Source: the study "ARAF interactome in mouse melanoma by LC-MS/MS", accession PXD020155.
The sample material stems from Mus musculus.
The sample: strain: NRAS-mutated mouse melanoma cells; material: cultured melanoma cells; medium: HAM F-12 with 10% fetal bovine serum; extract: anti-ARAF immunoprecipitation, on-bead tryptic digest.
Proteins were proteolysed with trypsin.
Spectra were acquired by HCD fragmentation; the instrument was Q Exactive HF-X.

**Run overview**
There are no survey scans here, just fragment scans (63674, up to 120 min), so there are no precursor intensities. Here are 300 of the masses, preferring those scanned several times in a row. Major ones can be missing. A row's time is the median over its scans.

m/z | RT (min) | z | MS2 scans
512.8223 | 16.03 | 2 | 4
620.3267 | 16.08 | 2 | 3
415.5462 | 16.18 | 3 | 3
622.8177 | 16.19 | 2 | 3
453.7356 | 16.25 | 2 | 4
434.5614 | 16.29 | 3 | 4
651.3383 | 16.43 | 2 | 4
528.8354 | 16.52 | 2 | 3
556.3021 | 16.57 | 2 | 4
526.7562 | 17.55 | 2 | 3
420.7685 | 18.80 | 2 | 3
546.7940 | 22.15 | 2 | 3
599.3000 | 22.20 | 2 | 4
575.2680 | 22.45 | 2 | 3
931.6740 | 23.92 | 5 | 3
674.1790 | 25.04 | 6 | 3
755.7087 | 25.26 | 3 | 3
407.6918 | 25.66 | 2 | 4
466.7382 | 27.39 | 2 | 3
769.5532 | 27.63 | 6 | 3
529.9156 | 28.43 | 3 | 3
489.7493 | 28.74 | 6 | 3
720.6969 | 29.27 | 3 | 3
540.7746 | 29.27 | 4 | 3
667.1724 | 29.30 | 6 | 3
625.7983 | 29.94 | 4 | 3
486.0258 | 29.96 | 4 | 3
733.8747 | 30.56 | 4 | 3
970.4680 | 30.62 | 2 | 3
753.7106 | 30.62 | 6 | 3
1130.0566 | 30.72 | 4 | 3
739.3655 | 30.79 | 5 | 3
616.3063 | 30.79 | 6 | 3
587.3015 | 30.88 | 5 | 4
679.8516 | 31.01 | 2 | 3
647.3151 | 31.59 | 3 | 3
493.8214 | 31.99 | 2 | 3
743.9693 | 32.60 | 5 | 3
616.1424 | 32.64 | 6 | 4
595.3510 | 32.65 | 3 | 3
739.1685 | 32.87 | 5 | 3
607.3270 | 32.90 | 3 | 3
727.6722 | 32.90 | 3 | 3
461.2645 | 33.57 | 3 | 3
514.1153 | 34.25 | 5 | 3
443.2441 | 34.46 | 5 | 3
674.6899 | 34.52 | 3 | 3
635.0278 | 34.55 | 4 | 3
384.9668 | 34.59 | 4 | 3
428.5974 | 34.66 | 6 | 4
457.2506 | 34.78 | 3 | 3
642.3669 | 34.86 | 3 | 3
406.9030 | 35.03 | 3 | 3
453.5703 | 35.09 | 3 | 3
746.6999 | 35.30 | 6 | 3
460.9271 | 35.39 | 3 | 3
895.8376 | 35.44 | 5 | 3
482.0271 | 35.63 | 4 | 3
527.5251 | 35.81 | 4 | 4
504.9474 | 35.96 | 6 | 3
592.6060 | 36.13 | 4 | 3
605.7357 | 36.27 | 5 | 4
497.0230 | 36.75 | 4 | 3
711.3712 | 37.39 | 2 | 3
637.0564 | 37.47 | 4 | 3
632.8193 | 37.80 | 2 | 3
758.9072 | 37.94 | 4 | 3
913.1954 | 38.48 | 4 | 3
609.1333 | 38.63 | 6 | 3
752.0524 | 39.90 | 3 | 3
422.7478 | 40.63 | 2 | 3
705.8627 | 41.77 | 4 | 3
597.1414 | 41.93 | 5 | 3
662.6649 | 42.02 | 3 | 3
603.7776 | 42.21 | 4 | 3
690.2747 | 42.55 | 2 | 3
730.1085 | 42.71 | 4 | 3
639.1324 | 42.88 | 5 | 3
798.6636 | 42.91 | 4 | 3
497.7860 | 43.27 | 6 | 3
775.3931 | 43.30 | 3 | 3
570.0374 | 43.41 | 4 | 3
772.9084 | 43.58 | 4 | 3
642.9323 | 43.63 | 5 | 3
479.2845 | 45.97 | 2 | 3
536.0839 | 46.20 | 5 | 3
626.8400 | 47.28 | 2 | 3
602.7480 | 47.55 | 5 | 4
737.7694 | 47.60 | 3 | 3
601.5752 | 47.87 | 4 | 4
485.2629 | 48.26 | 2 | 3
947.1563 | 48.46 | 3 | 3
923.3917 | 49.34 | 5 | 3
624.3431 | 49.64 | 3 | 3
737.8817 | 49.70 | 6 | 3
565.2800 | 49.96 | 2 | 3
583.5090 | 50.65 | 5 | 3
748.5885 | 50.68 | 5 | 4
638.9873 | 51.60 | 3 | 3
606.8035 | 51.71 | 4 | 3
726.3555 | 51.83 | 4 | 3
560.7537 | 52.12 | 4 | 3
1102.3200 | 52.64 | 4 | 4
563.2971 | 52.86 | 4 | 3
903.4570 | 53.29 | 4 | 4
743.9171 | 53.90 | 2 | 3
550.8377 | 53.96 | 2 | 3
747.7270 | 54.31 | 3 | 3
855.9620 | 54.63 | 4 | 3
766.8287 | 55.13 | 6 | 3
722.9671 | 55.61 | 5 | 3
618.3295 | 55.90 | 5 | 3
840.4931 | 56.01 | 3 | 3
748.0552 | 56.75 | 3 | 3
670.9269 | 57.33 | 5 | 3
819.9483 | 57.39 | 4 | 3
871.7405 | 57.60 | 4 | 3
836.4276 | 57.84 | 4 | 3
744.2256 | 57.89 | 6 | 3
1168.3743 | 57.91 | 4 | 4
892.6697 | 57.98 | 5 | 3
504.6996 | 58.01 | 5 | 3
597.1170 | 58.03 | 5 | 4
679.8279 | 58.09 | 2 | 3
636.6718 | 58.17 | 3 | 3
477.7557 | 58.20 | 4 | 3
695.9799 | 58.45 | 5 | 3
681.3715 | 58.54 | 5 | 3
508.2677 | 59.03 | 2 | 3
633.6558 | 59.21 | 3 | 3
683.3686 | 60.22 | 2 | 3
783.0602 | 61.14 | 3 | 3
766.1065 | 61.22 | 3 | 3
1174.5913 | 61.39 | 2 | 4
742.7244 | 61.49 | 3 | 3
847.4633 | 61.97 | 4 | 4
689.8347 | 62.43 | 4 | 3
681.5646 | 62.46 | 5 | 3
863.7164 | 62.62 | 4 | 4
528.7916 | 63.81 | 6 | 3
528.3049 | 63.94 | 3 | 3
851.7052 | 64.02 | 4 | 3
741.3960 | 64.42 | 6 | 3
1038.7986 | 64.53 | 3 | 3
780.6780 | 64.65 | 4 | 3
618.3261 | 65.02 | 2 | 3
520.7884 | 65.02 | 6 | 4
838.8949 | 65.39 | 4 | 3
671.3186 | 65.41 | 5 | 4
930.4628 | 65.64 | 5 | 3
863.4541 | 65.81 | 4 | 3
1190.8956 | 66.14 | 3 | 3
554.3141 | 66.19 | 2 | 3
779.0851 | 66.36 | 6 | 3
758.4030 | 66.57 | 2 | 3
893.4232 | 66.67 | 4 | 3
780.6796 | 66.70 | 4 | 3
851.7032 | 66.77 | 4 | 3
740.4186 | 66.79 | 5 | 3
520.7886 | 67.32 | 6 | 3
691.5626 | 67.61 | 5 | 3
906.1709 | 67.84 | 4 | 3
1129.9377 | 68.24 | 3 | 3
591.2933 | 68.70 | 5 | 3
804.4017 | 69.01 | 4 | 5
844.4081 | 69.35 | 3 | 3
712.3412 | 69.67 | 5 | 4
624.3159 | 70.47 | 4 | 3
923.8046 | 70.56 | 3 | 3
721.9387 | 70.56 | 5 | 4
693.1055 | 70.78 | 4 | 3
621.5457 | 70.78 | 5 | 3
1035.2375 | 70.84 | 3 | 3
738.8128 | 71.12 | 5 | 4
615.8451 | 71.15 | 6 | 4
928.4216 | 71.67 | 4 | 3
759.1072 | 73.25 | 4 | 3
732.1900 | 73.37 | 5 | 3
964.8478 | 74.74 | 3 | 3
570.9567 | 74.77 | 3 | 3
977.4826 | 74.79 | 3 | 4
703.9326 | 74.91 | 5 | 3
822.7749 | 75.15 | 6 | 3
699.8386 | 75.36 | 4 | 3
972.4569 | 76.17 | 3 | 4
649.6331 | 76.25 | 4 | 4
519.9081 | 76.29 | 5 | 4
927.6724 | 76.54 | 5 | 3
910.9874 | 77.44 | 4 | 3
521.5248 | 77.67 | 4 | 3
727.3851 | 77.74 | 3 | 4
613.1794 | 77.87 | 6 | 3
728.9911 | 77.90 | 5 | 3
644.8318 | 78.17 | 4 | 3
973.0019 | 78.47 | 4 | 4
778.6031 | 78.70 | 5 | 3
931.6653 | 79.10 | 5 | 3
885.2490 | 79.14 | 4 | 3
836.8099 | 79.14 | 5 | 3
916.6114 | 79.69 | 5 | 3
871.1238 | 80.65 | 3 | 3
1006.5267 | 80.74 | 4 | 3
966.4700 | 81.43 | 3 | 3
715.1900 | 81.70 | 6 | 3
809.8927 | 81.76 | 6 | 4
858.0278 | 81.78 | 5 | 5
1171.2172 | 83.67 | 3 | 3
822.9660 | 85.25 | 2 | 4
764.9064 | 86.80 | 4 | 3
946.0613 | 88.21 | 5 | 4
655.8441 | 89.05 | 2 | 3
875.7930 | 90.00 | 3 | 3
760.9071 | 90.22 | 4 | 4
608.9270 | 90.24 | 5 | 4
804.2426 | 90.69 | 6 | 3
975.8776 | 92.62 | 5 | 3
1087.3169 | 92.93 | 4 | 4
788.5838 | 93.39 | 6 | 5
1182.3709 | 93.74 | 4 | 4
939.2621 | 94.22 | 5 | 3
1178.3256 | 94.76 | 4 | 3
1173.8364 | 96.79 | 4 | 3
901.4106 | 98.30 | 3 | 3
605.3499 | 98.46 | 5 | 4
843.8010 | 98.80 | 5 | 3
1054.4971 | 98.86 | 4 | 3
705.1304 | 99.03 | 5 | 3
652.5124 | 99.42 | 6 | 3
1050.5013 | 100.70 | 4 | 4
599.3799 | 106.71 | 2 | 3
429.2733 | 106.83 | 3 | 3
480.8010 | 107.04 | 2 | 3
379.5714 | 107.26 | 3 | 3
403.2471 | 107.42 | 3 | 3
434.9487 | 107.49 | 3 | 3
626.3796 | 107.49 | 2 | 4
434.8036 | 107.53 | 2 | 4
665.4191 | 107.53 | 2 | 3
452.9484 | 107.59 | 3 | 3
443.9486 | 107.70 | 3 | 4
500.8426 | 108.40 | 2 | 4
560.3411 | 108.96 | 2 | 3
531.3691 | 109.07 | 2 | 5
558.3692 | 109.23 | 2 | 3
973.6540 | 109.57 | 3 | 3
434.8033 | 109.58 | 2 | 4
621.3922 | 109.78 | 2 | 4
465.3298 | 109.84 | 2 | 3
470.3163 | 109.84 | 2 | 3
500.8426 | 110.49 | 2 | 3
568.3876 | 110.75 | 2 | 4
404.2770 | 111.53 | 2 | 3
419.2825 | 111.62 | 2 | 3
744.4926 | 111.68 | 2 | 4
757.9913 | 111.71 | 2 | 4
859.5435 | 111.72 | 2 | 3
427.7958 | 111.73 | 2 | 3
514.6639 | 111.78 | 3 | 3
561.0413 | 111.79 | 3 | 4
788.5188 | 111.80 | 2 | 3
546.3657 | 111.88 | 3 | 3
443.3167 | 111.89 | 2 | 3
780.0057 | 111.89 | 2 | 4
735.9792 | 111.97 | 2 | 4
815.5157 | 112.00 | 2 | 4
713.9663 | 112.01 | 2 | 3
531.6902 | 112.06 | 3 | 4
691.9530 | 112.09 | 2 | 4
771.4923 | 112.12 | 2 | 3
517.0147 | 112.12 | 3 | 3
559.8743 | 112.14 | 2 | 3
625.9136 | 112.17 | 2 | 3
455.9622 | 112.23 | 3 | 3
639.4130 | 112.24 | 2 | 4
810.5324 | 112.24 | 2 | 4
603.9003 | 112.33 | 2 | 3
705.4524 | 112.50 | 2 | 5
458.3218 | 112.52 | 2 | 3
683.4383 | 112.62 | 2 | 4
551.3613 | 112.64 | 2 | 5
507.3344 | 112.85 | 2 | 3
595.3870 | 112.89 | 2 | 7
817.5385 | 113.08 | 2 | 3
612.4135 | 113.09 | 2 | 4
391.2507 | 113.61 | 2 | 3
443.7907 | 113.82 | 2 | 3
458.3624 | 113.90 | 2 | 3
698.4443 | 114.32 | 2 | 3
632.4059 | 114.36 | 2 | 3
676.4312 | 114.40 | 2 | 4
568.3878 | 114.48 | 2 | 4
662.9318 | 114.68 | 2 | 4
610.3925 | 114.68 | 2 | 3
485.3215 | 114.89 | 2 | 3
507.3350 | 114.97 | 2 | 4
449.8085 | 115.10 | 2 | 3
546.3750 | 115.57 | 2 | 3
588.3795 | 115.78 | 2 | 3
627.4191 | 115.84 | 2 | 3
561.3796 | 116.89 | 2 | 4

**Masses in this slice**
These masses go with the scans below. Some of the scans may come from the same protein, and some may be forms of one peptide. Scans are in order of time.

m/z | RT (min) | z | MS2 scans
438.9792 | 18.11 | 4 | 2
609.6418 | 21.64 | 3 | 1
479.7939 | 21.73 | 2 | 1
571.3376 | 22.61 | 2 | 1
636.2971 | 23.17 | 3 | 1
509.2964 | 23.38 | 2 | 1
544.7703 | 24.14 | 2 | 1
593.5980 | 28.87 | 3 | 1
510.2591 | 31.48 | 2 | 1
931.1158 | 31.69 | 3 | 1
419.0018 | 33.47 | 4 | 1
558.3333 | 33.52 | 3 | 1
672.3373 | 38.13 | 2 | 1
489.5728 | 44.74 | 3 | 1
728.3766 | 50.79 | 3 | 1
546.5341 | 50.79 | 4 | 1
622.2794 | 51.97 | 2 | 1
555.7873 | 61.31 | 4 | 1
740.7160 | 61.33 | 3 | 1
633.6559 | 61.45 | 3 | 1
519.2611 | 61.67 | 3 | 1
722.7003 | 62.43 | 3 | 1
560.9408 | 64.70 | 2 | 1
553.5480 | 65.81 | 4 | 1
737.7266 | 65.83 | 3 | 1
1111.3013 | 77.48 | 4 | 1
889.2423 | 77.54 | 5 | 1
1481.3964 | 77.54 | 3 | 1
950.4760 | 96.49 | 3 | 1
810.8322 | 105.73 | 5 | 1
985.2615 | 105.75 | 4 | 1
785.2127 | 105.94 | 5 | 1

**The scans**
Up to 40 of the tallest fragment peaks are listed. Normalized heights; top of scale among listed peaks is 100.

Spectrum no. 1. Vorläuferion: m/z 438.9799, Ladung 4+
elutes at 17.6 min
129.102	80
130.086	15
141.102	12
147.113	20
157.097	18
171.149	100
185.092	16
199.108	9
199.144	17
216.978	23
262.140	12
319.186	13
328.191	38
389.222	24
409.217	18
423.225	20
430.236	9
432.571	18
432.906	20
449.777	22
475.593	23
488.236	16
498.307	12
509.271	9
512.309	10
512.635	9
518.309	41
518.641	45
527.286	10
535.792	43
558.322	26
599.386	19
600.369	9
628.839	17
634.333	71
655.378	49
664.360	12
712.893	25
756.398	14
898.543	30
Peak identities:
ion	m/z
y1	147.113
y10++	535.792
y12++	628.839
y13++	664.360
y14++	712.893
y14+++	475.593
y15++	756.398
y1-H2O	129.102
y1-NH3	130.086
y10-NH3++	527.286
b14-H2O++	634.333
Top hit: GSPSPASVSSGRKSPHSK (90%)

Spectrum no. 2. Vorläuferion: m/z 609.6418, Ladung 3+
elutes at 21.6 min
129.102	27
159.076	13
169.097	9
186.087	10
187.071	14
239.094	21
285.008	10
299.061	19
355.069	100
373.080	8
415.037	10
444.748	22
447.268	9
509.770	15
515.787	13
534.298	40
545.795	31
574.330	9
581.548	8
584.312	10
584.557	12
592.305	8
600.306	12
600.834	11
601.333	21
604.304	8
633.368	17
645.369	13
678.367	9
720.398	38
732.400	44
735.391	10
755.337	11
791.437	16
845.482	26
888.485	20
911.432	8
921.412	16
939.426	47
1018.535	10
Peak identities:
ion	m/z
y4	447.268
y5	534.298
y6	633.368
y7	720.398
y8	791.437
y9	888.485
y9++	444.748
y15++	735.391
b9	755.337
b11	939.426
y1-H2O	129.102
y13-NH3++	600.306
b11-H2O	921.412
a11	911.432
Top hit: GGDGAPRGSPSPASVSSGRK (90%)

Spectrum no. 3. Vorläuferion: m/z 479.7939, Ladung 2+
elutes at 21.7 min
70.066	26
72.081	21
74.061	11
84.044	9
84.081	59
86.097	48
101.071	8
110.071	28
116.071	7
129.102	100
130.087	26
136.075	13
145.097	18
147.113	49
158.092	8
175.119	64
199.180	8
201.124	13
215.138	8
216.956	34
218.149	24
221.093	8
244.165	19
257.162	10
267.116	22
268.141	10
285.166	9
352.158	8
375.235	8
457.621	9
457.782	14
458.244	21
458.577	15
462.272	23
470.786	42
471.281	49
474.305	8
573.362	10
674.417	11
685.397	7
Peak identities:
ion	m/z
y1	175.119
y3	375.235
y4	474.305
y6	674.417
b2	285.166
b6	685.397
y1-NH3	158.092
y2-NH3	257.162
b2-NH3	268.141
a1	101.071
p-H2O++	470.786
p-NH3++	471.281
immonium V	72.081
immonium T	74.061
immonium Q-NH3	84.044
Top hit: QRTVVTVR (99%)

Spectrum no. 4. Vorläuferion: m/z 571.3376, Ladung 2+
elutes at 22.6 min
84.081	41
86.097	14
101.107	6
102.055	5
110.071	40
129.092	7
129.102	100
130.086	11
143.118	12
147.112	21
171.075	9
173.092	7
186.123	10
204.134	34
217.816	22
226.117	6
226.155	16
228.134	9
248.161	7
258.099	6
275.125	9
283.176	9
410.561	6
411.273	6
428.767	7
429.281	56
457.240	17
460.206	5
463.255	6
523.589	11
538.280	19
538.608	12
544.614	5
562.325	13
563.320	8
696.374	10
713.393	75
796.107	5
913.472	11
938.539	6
Peak identities:
ion	m/z
y1	147.112
y2	204.134
y4	429.281
b6	713.393
b8	938.539
y1-H2O	129.102
y1-NH3	130.086
y2-H2O	186.123
y4-H2O	411.273
PKG internal	283.176
immonium K-NH3	84.081
immonium L/I	86.097
immonium K	101.107
Top hit: QSLRLDPKGK (80%)

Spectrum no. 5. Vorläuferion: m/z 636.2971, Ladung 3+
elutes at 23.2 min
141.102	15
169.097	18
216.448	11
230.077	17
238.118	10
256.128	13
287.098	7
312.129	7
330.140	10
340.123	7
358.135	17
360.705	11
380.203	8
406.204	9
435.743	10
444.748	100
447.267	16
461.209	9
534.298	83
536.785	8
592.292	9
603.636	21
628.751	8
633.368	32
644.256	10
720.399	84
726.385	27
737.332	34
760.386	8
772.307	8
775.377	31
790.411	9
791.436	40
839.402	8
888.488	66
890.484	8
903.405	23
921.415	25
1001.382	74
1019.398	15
Against scan 2, the neutral mass is about 79.97 Da heavier. Recurring here: scan 2's y4, y5, y6, y7, y8, y9 and y9++. Moved by the same mass, divided by the ion's charge: scan 2's b11 to 1019.398, y15++ to 775.377.
Peak identities:
ion	m/z
y4	447.267
y5	534.298
y6	633.368
y7	720.399
y7++	360.705
y8	791.436
y9	888.488
y9++	444.748
y11++	536.785
y15++	775.377
y17++	839.402
b3	230.077
b4	287.098
b5	358.135
b11	1019.398
y9-H2O++	435.743
y15-H3PO4++	726.385
y17-H3PO4++	790.411
b5-H2O	340.123
b9-H3PO4	737.332
b11-H3PO4	921.415
b11-H2O	1001.382
b11-H3PO4++	461.209
b14-H2O++	628.751
a5	330.140
p-H3PO4+++	603.636
AP-CO internal	141.102
AP internal	169.097
SPA-H2O internal	238.118
SPA internal	256.128
Top hit: GGDGAPRGS(+79.97)PSPASVSSGRK (95%)

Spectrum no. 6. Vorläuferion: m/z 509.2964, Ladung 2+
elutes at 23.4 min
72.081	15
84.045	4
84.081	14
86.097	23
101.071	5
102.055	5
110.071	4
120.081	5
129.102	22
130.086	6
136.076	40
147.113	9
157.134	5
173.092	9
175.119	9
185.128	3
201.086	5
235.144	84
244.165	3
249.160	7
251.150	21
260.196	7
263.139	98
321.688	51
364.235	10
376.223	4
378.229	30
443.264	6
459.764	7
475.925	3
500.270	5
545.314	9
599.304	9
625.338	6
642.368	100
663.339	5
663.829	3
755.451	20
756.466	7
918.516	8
Peak identities:
ion	m/z
y1	175.119
y4	545.314
y5	642.368
y5++	321.688
y6	755.451
y6++	378.229
y7	918.516
y7++	459.764
b2	263.139
b3	376.223
y5-NH3	625.338
a2	235.144
immonium V	72.081
immonium Q-NH3	84.045
immonium K-NH3	84.081
immonium L/I	86.097
immonium Q	101.071
immonium Y	136.076
Top hit: VYLPNKQR (99%)

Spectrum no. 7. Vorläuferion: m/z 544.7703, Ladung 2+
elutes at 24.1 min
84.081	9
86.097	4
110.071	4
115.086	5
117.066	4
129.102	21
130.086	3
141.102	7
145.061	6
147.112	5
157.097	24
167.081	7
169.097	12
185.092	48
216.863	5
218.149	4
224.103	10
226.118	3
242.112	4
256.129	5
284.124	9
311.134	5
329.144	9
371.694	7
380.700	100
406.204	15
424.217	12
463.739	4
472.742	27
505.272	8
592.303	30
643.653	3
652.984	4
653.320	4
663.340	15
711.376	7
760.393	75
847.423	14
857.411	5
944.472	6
Peak identities:
ion	m/z
y4	406.204
y5	505.272
y6	592.303
y7	663.340
y8	760.393
y8++	380.700
y9	847.423
y9++	424.217
y10	944.472
y10++	472.742
b2	145.061
b3	242.112
b4	329.144
y8-H2O++	371.694
y10-H2O++	463.739
b3-H2O	224.103
b4-H2O	311.134
a2	117.066
PA-CO internal	141.102
SP-CO internal	157.097
SP-H2O internal	167.081
PA internal	169.097
SP internal	185.092
SPA internal	256.129
Top hit: GSPSPASVSSGR (99%)

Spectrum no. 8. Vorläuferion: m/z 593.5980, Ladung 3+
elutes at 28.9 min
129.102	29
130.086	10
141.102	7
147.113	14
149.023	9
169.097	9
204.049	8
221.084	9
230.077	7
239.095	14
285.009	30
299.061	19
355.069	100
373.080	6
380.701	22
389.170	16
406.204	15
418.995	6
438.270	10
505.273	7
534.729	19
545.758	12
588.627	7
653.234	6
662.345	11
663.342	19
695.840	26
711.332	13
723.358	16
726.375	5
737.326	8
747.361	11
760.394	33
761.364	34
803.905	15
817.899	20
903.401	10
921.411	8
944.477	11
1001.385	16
Relative to scan 5, the neutral mass is about 128.10 Da lighter. Shared peaks include scan 5's b3. Shifted by that mass, divided by the ion's charge: that scan's y5 to 406.204 (y4 here), y6 to 505.273 (y5 here), y8 to 663.342 (y7 here), y9 to 760.394 (y8 here), y9++ to 380.701 (y8++ here).
Peak identities:
ion	m/z
y4	406.204
y5	505.273
y7	663.342
y8	760.394
y8++	380.701
y10	944.477
y14++	711.332
b3	230.077
y14-H3PO4++	662.345
y16-H3PO4++	726.375
b9-H3PO4	737.326
b11-H3PO4	921.411
b11-H2O	1001.385
Top hit: GGDGAPRGS(+79.97)PSPASVSSGR (85%)

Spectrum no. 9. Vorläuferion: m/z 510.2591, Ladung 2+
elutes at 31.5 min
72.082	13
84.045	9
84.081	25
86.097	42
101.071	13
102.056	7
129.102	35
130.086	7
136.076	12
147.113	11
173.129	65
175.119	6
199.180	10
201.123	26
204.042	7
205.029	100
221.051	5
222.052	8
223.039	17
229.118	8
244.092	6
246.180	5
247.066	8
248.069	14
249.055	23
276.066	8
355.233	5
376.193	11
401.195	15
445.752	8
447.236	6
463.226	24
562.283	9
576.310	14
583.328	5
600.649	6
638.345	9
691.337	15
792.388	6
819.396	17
Peak identities:
ion	m/z
y1	175.119
y4	376.193
y5	463.226
y6	576.310
y7	691.337
y8	819.396
b2	201.123
y8-H2O++	401.195
a2	173.129
immonium Q-NH3	84.045
immonium L/I	86.097
immonium Q	101.071
Top hit: SIQDLSGGSR (99%)

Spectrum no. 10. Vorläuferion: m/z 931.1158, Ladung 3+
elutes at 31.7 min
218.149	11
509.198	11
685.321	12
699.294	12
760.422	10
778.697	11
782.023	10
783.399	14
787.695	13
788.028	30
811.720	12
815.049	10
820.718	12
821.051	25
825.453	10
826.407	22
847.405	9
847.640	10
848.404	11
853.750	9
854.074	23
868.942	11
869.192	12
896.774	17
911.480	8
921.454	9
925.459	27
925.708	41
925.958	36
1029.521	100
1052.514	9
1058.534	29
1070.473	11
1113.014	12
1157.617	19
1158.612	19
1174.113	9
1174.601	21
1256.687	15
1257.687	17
Peak identities: nothing assigned
Top hit: no peptide assigned

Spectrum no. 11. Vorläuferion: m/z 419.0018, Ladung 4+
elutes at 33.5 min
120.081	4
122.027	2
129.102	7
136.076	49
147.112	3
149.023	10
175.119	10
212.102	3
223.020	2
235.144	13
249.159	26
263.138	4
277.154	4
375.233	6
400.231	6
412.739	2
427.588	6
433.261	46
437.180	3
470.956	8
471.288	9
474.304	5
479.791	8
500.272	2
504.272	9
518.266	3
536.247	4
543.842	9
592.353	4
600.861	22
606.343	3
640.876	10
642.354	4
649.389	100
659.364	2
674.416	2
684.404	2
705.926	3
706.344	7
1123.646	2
Against scan 6, the neutral mass is about 655.40 Da heavier. The peaks in common include scan 6's b2 and y1. Shifted by that mass, divided by the ion's charge: scan 6's y5++ to 649.389 (y11++ here), y6++ to 705.926 (y12++ here).
Peak identities:
ion	m/z
y1	175.119
y3	375.233
y4	474.304
y6	674.416
y8++	479.791
y9++	543.842
y10++	600.861
y11++	649.389
y11+++	433.261
y12++	705.926
y12+++	470.956
b2	263.138
y10-NH3++	592.353
b11-H2O++	640.876
a2	235.144
PN internal	212.102
YL-CO internal	249.159
YL internal	277.154
immonium Y	136.076
y12+++ 13C	471.288
Top hit: VYLPNKQRTVVTVR (99%)

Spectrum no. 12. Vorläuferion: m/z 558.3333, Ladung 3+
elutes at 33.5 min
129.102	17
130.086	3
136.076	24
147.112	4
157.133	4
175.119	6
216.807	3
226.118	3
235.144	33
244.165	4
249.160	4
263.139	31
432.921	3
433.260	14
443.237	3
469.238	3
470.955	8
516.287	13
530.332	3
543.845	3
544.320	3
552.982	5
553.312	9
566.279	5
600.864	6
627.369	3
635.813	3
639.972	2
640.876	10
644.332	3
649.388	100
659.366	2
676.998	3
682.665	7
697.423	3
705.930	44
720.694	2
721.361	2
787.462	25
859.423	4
The same neutral mass as scan 11, at another charge and at about the same time. Recurring here: that scan's b2, y1, y9++, y10++, y11++, y11+++, y12++ and y12+++.
Peak identities:
ion	m/z
y1	175.119
y9++	543.845
y10++	600.864
y11++	649.388
y11+++	433.260
y12++	705.930
y12+++	470.955
y13++	787.462
b2	263.139
y12-NH3++	697.423
b11-H2O++	640.876
a2	235.144
immonium Y	136.076
Top hit: VYLPNKQRTVVTVR (90%)

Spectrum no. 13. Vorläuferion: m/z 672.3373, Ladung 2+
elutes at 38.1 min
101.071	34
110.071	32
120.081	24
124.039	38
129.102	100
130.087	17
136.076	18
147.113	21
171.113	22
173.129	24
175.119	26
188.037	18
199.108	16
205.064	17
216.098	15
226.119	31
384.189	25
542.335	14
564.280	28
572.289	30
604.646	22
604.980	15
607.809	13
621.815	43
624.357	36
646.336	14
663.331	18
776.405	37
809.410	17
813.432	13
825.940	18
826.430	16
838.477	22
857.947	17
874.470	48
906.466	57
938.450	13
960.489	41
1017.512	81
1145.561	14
Peak identities:
ion	m/z
y1	175.119
y6	776.405
y8	960.489
y9	1017.512
y10	1145.561
y11++	621.815
b2	199.108
b4	384.189
y10-H2O++	564.280
a2	171.113
p-H2O++	663.331
immonium Q	101.071
immonium F	120.081
Top hit: TPQGPSPFTQQR (99%)

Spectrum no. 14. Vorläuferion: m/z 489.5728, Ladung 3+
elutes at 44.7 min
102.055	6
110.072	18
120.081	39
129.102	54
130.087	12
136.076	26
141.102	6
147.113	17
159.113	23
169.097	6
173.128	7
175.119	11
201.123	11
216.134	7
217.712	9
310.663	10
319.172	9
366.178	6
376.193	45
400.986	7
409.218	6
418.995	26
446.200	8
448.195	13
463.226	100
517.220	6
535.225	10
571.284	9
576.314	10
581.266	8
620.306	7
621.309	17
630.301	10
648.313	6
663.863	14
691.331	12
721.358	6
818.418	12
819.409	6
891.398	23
Relative to scan 9, this peptide measures about 447.19 Da heavier. The peaks in common include that scan's y1, y4, y5, y6, y7 and y8. Shifted by that mass: scan 9's b2 to 648.313 (b5 here).
Peak identities:
ion	m/z
y1	175.119
y3	319.172
y4	376.193
y5	463.226
y6	576.314
y7	691.331
y8	819.409
b3	448.195
b4	535.225
b5	648.313
b7	891.398
b7++	446.200
b4-H2O	517.220
b5-H2O	630.301
SI-CO internal	173.128
SI internal	201.123
immonium H	110.072
immonium F	120.081
immonium Y	136.076
Top hit: FYHSIQDLSGGSR (99%)

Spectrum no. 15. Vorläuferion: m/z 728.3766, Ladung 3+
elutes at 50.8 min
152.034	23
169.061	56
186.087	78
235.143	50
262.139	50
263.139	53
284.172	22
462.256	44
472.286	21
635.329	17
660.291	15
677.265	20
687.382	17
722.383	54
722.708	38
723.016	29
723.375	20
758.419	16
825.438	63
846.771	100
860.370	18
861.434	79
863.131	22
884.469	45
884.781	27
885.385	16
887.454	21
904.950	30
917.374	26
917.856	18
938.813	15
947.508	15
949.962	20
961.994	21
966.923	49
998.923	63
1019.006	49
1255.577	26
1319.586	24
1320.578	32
Peak identities:
ion	m/z
y2	262.139
y4	462.256
b13++	722.383
b15++	861.434
b16++	904.950
b18++	1019.006
Top hit: QRTVVTVREGMSVYDSLDK (90%)

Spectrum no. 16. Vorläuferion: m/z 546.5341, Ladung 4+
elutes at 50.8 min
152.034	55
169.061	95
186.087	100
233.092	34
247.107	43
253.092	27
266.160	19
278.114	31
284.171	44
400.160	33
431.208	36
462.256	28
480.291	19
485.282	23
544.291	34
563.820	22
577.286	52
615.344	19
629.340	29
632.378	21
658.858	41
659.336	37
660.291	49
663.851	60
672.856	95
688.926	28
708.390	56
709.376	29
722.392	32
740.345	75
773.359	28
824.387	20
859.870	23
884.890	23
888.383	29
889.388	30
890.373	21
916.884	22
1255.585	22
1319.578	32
Peak identities:
ion	m/z
y4	462.256
y5	577.286
y6	740.345
b4	485.282
b10++	563.820
b11++	629.340
b12++	672.856
b13++	722.392
b12-H2O++	663.851
Top hit: QRTVVTVREGMSVYDSLDK (90%)
Looks chimeric with: GQYNFDHPDAFDNDLM(+15.99)HK [z=4] - b2 186.087, y2 284.171, y3 431.208, y4 544.291, y6 773.359, y7 888.383

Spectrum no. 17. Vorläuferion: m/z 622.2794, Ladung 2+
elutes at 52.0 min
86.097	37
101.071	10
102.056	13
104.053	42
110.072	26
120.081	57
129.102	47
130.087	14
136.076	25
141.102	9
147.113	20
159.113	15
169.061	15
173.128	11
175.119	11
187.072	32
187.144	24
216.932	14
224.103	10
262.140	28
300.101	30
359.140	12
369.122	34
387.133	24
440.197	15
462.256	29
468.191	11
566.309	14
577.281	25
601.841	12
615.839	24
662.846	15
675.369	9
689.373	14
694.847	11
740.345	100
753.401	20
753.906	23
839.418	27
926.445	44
Against scan 16, the neutral mass is about 939.56 Da lighter. The peaks in common include that scan's y4, y5 and y6.
Peak identities:
ion	m/z
y1	147.113
y2	262.140
y4	462.256
y5	577.281
y6	740.345
y7	839.418
y8	926.445
b2	187.072
y1-H2O	129.102
y1-NH3	130.087
b2-H2O	169.061
b3-H2O	300.101
b4-H2O	387.133
a1	102.056
immonium L/I	86.097
immonium M	104.053
immonium Y	136.076
Top hit: EGMSVYDSLDK (99%)

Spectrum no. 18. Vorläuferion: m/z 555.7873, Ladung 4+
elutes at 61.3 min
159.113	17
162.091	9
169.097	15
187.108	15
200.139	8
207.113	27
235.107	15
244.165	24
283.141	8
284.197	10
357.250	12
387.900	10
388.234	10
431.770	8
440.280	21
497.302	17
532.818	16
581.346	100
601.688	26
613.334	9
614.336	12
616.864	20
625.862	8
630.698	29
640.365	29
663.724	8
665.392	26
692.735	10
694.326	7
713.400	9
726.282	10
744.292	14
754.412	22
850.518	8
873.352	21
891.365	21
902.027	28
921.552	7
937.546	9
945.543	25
Peak identities:
ion	m/z
y7++	440.280
y8++	497.302
y9++	532.818
y10++	581.346
y10+++	387.900
y11++	616.864
y12++	665.392
b6	744.292
b7	891.365
y7-NH3++	431.770
b6-H2O	726.282
b7-H2O	873.352
PA internal	169.097
FS-CO internal	207.113
FS internal	235.107
PAN internal	283.141
y10+++ 13C	388.234
Top hit: DQEHFSFPAPANPPLQRIR (90%)

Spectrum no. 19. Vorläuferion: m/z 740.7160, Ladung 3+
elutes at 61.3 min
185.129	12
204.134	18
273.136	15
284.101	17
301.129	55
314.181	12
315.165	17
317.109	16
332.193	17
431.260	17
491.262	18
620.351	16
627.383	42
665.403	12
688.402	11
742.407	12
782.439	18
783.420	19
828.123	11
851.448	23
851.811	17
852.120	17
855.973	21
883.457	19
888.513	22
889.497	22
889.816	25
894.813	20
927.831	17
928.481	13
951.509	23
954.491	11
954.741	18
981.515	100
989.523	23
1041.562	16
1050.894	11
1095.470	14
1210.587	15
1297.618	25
Peak identities:
ion	m/z
y12++	665.403
y14++	782.439
y15++	855.973
Top hit: DQEHFSFPAPANPPLQRIR (60%)

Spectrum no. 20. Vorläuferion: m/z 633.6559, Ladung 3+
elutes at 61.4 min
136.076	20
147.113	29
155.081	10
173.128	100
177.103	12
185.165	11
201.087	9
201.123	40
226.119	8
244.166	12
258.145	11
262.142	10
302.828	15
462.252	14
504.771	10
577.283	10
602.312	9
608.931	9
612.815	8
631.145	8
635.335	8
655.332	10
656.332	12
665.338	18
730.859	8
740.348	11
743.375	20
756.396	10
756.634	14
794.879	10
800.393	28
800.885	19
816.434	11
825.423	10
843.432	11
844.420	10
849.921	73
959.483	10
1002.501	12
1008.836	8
Compared with scan 16, the neutral mass is about 284.16 Da lighter. Recurring here: scan 16's y4, y5 and y6. Moved by the same mass: that scan's b4 to 201.123 (b2 here).
Peak identities:
ion	m/z
y1	147.113
y2	262.142
y4	462.252
y5	577.283
y6	740.348
y14++	800.393
y15++	849.921
b2	201.123
a2	173.128
immonium Y	136.076
Top hit: TVVTVREGMSVYDSLDK (90%)

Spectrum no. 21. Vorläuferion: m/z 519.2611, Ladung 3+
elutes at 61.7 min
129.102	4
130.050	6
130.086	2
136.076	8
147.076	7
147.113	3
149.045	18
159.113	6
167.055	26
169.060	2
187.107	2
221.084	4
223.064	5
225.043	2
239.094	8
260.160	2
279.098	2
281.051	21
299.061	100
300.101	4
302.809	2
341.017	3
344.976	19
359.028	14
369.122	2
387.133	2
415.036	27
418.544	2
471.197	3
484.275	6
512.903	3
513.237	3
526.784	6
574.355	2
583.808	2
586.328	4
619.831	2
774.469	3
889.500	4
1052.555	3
Relative to scan 17, the neutral mass is about 312.22 Da heavier. The peaks in common include that scan's y1. Moved by the same mass: scan 17's y2 to 574.355 (y5 here), y4 to 774.469 (y7 here), y5 to 889.500 (y8 here), y6 to 1052.555 (y9 here).
Peak identities:
ion	m/z
y1	147.113
y5	574.355
y7	774.469
y8	889.500
y9	1052.555
y9++	526.784
y11++	619.831
y1-H2O	129.102
y1-NH3	130.086
b2-H2O	169.060
b3-H2O	300.101
b4-H2O	387.133
immonium Y	136.076
Top hit: EGMSVYDSLDKALK (90%)

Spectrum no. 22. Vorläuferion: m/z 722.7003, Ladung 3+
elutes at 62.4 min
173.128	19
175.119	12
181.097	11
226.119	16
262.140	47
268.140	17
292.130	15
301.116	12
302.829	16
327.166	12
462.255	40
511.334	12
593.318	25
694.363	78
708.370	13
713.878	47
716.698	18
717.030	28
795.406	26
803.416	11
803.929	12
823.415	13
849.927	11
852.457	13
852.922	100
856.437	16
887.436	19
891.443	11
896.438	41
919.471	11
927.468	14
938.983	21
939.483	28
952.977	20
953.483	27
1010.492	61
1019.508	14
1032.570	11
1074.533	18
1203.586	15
Against scan 15, this peptide measures about 17.03 Da lighter. Recurring here: scan 15's y2 and y4. Moved by the same mass, divided by the ion's charge: that scan's b13++ to 713.878, b15++ to 852.922, b16++ to 896.438, b18++ to 1010.492.
Peak identities:
ion	m/z
y2	262.140
y4	462.255
y15++	849.927
b2	268.140
b13++	713.878
b14++	795.406
b15++	852.922
b16++	896.438
b17++	952.977
b18++	1010.492
y18-NH3++	1019.508
b4-NH3++	226.119
b16-H2O++	887.436
p-H2O+++	716.698
p-NH3+++	717.030
b17++ 13C	953.483
Top hit: (-17.03)-QRTVVTVREGMSVYDSLDK (90%)

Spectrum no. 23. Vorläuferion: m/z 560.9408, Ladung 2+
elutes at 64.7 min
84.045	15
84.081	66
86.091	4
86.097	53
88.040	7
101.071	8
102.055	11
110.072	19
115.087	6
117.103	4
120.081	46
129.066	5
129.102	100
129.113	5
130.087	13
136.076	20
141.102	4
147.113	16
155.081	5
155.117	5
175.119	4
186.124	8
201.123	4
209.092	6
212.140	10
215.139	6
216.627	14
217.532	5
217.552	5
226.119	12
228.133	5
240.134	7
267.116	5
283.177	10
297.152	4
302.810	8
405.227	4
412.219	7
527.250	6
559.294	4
Peak identities: nothing assigned
Top hit: unassigned

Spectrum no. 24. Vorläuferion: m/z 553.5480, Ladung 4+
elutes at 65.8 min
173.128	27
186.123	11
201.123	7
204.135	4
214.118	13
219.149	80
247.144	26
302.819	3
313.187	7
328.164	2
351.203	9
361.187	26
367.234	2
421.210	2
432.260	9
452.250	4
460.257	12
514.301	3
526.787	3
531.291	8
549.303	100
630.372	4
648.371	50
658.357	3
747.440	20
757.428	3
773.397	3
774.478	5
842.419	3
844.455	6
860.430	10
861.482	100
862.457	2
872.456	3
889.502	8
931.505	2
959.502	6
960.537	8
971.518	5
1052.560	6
Relative to scan 20, the neutral mass is about 312.22 Da heavier. The peaks in common include scan 20's b2. Moved by the same mass: that scan's y4 to 774.478 (y7 here), y5 to 889.502 (y8 here), y6 to 1052.560 (y9 here).
Peak identities:
ion	m/z
y7	774.478
y8	889.502
y9	1052.560
y9++	526.787
b2	201.123
a2	173.128
Top hit: TVVTVREGMSVYDSLDKALK (60%)
Looks chimeric with: FVNVVPTFGK [z=2] - y2 204.135, b2 247.144, y3 351.203, b3 361.187, y4 452.250, b4 460.257, y5 549.303, y6 648.371, y7 747.440, b7 757.428, y8 861.482

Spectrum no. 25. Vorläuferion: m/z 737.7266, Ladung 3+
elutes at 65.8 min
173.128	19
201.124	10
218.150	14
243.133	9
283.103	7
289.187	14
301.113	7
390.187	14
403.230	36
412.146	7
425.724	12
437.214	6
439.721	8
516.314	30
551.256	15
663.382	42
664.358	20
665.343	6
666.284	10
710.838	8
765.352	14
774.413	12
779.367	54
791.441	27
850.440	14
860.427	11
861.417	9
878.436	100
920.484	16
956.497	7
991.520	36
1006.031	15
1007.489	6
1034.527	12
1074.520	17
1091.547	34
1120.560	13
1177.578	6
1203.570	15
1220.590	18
Compared with scan 20, this peptide measures about 312.21 Da heavier. The peaks in common include scan 20's b2. Shifted by that mass, divided by the ion's charge: scan 20's y14++ to 956.497 (y17++ here), y15++ to 1006.031 (y18++ here).
Peak identities:
ion	m/z
y17++	956.497
y18++	1006.031
b2	201.124
b13-NH3++	710.838
a2	173.128
Top hit: TVVTVREGMSVYDSLDKALK (60%)
Looks chimeric with: LGEHNIDVLEGNEQFINAAK [z=3] - y2 218.150, y3 289.187, y4 403.230, b4 437.214, y5 516.314, b5 551.256, y6 663.382, b7 779.367, y7 791.441, b8 878.436, y8 920.484, b9 991.520, y9 1034.527, y10 1091.547, b10 1120.560, b11 1177.578, y11 1220.590

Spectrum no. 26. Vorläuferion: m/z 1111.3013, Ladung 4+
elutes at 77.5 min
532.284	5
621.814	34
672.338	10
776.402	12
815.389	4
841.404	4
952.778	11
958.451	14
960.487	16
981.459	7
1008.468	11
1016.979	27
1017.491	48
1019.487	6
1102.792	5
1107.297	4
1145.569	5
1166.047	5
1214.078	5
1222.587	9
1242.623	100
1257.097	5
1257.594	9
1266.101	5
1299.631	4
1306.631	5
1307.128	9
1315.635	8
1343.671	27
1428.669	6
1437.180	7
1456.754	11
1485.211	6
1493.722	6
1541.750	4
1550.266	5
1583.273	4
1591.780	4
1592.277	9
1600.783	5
Compared with scan 13, this peptide measures about 3098.52 Da heavier. Shared peaks include that scan's y6, y8, y10 and y11++.
Peak identities:
ion	m/z
y4	532.284
y6	776.402
y8	960.487
y10	1145.569
y11	1242.623
y11++	621.814
y12	1343.671
y12++	672.338
y13	1456.754
b17++	981.459
b18++	1016.979
b21++	1166.047
b22++	1222.587
b22+++	815.389
b23++	1266.101
b24++	1315.635
b26++	1437.180
b26+++	958.451
b27++	1493.722
b28++	1550.266
b29++	1600.783
b18-NH3++	1008.468
b22-NH3++	1214.078
b23-H2O++	1257.097
b23-NH3++	1257.594
b24-H2O++	1306.631
b24-NH3++	1307.128
b26-NH3++	1428.669
b27-NH3++	1485.211
b28-NH3++	1541.750
b29-H2O++	1591.780
b29-NH3++	1592.277
Top hit: QFYHSIQDLSGGSRQQEAPSNLSVNELLTPQGPSPFTQQR (90%)

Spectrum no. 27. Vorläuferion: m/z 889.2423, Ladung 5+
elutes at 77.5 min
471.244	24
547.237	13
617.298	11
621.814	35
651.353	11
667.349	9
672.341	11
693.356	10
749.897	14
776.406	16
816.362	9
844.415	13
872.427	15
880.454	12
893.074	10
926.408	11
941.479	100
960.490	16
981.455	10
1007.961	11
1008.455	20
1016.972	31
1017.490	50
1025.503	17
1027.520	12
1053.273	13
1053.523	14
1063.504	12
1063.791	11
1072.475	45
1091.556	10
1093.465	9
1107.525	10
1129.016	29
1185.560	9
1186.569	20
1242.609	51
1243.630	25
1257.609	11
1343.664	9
The same neutral mass as scan 26, at another charge and at about the same time. The peaks in common include that scan's b17++, b18++, y6, y8, y11, y11++, y12 and y12++.
Peak identities:
ion	m/z
y6	776.406
y8	960.490
y11	1242.609
y11++	621.814
y12	1343.664
y12++	672.341
b17++	981.455
b18++	1016.972
b23+++	844.415
b18-H2O++	1007.961
b18-NH3++	1008.455
b23-NH3++	1257.609
Top hit: QFYHSIQDLSGGSRQQEAPSNLSVNELLTPQGPSPFTQQR (60%)

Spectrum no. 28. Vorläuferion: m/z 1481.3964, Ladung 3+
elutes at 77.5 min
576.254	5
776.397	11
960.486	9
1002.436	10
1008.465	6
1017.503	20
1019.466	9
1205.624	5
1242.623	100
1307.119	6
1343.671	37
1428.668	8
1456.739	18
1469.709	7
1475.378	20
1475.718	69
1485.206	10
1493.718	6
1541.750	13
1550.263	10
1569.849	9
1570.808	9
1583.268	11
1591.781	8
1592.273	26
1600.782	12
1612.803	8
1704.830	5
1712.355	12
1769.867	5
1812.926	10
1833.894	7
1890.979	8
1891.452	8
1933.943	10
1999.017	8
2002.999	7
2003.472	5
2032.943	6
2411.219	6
The same neutral mass as scan 26, at another charge and at about the same time. The peaks in common include scan 26's b27++, b28++, b29++, y6, y8, y11, y12 and y13.
Peak identities:
ion	m/z
y6	776.397
y8	960.486
y9	1017.503
y11	1242.623
y12	1343.671
y13	1456.739
y14	1569.849
y16	1812.926
y18	1999.017
y22++	1205.624
y32++	1712.355
y33++	1769.867
y36++	1933.943
b4	576.254
b8	1019.466
b15	1704.830
b18	2032.943
b27++	1493.718
b28++	1550.263
b29++	1600.782
b34++	1833.894
b8-NH3	1002.436
b18-NH3++	1008.465
b24-NH3++	1307.119
b26-NH3++	1428.668
b27-NH3++	1485.206
b28-NH3++	1541.750
b29-H2O++	1591.781
b29-NH3++	1592.273
p-H2O+++	1475.378
p-NH3+++	1475.718
Top hit: QFYHSIQDLSGGSRQQEAPSNLSVNELLTPQGPSPFTQQR (90%)

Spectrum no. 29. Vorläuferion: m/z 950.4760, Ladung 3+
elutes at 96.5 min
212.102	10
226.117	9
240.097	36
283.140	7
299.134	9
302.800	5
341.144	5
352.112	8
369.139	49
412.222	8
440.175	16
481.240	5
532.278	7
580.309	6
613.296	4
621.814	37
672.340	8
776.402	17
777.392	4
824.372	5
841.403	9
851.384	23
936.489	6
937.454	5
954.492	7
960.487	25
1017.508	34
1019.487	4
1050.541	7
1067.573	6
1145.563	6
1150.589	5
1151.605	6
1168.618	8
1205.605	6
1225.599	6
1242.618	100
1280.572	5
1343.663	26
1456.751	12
Against scan 13, the neutral mass is about 1505.75 Da heavier. The peaks in common include scan 13's y6, y8, y9, y10 and y11++.
Peak identities:
ion	m/z
y4	532.278
y6	776.402
y8	960.487
y9	1017.508
y10	1145.563
y11	1242.618
y11++	621.814
y12	1343.663
y12++	672.340
y13	1456.751
y22++	1205.605
b2	240.097
b3	369.139
b4	440.175
b8	851.384
b12	1280.572
y11-NH3	1225.599
y11-NH3++	613.296
b3-NH3	352.112
a2	212.102
a3	341.144
PQ internal	226.117
PQG internal	283.140
PSN internal	299.134
Top hit: (-17.03)-QQEAPSNLSVNELLTPQGPSPFTQQR (99%)

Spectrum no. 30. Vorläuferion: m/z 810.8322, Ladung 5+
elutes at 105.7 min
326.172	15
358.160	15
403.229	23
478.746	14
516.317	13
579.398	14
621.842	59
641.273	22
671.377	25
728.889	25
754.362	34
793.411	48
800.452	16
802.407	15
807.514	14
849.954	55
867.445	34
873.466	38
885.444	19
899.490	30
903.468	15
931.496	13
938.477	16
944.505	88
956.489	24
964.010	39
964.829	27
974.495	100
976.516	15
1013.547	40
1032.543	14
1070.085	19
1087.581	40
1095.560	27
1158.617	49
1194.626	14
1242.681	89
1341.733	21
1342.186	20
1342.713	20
Peak identities:
ion	m/z
y6	800.452
y7	931.496
y8	1032.543
y10	1242.681
y10++	621.842
y11++	671.377
y12++	728.889
y13++	793.411
y14++	849.954
y15++	899.490
y16++	964.010
y17++	1013.547
y18++	1070.085
b7	802.407
b9	974.495
b10	1087.581
b11	1158.617
b18++	956.489
b8-H2O	885.444
b9-H2O++	478.746
PLD internal	326.172
LED internal	358.160
Top hit: KTVTAWDTAIAPLDGEELIVEVLEDVPLTMHNFVRK (90%)

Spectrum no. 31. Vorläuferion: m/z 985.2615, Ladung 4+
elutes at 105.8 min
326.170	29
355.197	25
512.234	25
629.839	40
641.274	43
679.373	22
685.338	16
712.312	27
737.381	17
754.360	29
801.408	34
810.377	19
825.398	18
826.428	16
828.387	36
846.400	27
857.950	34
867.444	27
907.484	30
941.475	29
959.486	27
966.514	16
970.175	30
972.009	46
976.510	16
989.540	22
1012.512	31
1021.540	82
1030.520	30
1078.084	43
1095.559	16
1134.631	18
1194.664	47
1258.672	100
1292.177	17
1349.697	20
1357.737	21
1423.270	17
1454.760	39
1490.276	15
Peak identities:
ion	m/z
y10	1258.672
y10++	629.839
y11	1357.737
y11++	679.373
y13++	801.408
y14++	857.950
y15++	907.484
y16++	972.009
y17++	1021.540
y18++	1078.084
y19++	1134.631
y22++	1292.177
y23++	1349.697
y25++	1454.760
y25+++	970.175
y26++	1490.276
b8	846.400
b9	959.486
b10	1030.520
y17-CH4SO++	989.540
b4-H2O	355.197
b8-H2O	828.387
b9-H2O	941.475
b10-H2O	1012.512
PLD internal	326.170
PLDGE internal	512.234
PLDGEE internal	641.274
Top hit: TVTAWDTAIAPLDGEELIVEVLEDVPLTM(+15.99)HNFVRK (90%)

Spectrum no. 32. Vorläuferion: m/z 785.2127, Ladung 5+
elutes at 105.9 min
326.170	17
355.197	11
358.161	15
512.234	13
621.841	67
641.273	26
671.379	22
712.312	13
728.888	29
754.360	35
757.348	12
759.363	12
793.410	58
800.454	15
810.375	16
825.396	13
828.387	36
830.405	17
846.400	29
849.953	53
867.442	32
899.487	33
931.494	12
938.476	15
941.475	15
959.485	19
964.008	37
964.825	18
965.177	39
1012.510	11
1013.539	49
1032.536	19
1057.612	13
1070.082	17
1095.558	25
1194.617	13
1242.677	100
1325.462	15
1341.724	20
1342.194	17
Relative to scan 31, the neutral mass is about 15.99 Da lighter. Shared peaks include that scan's b8 and b9. Moved by the same mass, divided by the ion's charge: that scan's y10 to 1242.677, y10++ to 621.841, y11++ to 671.379, y13++ to 793.410, y14++ to 849.953.
Peak identities:
ion	m/z
y6	800.454
y7	931.494
y8	1032.536
y10	1242.677
y10++	621.841
y11++	671.379
y12++	728.888
y13++	793.410
y14++	849.953
y15++	899.487
y16++	964.008
y17++	1013.539
y18++	1070.082
b8	846.400
b9	959.485
b4-H2O	355.197
b7-H2O	757.348
b8-H2O	828.387
b9-H2O	941.475
b10-H2O	1012.510
PLD internal	326.170
LED internal	358.161
PLDGE internal	512.234
PLDGEE internal	641.273
Top hit: TVTAWDTAIAPLDGEELIVEVLEDVPLTMHNFVRK (90%)

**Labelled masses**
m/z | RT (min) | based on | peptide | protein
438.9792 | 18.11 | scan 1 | GSPSPASVSSGRKSPHSK | Araf
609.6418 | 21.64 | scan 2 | GGDGAPRGSPSPASVSSGRK | Araf
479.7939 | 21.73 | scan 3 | QRTVVTVR | Araf
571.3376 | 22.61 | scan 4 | QSLRLDPKGK (uncertain) | Tecr, if the peptide is right
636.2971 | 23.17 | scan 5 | GGDGAPRGS(+79.97)PSPASVSSGRK | Araf
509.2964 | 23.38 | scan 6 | VYLPNKQR | Araf
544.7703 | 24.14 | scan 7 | GSPSPASVSSGR | Araf
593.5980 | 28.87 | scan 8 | GGDGAPRGS(+79.97)PSPASVSSGR | Araf
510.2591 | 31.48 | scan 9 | SIQDLSGGSR | Araf
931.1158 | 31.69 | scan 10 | not assigned | -
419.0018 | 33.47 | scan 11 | VYLPNKQRTVVTVR | Araf
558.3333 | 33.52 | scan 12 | VYLPNKQRTVVTVR | Araf
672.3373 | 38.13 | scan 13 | TPQGPSPFTQQR | Araf
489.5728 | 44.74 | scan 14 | FYHSIQDLSGGSR | Araf
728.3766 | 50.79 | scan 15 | QRTVVTVREGMSVYDSLDK | Araf
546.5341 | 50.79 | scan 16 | QRTVVTVREGMSVYDSLDK | Araf
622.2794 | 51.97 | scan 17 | EGMSVYDSLDK | Araf
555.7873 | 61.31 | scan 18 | DQEHFSFPAPANPPLQRIR | Araf
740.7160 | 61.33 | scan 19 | DQEHFSFPAPANPPLQRIR (uncertain) | Araf, if the peptide is right
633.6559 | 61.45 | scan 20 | TVVTVREGMSVYDSLDK | Araf
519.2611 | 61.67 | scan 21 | EGMSVYDSLDKALK | Araf
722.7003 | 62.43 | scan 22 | (-17.03)-QRTVVTVREGMSVYDSLDK | Araf
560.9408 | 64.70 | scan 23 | not assigned | -
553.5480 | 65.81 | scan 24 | TVVTVREGMSVYDSLDKALK (uncertain) | Araf, if the peptide is right
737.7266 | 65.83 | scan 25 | TVVTVREGMSVYDSLDKALK (uncertain) | Araf, if the peptide is right
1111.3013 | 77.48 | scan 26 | QFYHSIQDLSGGSRQQEAPSNLSVNELLTPQGPSPFTQQR | Araf
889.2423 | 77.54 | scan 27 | QFYHSIQDLSGGSRQQEAPSNLSVNELLTPQGPSPFTQQR (uncertain) | Araf, if the peptide is right
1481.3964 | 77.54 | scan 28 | QFYHSIQDLSGGSRQQEAPSNLSVNELLTPQGPSPFTQQR | Araf
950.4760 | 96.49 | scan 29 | (-17.03)-QQEAPSNLSVNELLTPQGPSPFTQQR | Araf
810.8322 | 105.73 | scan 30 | KTVTAWDTAIAPLDGEELIVEVLEDVPLTMHNFVRK | Araf
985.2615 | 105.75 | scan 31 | TVTAWDTAIAPLDGEELIVEVLEDVPLTM(+15.99)HNFVRK | Araf
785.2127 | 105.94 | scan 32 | TVTAWDTAIAPLDGEELIVEVLEDVPLTMHNFVRK | Araf

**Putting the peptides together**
- Scans 1, 2, 3, 5, 6, 7, 8, 9, 11, 12, 13, 14, 15, 16, 17, 18, 20, 21, 22, 26, 28, 29, 30, 31 and 32: 19 peptides of Serine/threonine-protein kinase A-Raf (Araf, P04627). These scans cover residues 23-50, 69-104, 153-211 and 247-271 of its 604 residues. Scans 19, 24, 25 and 27 may belong here too.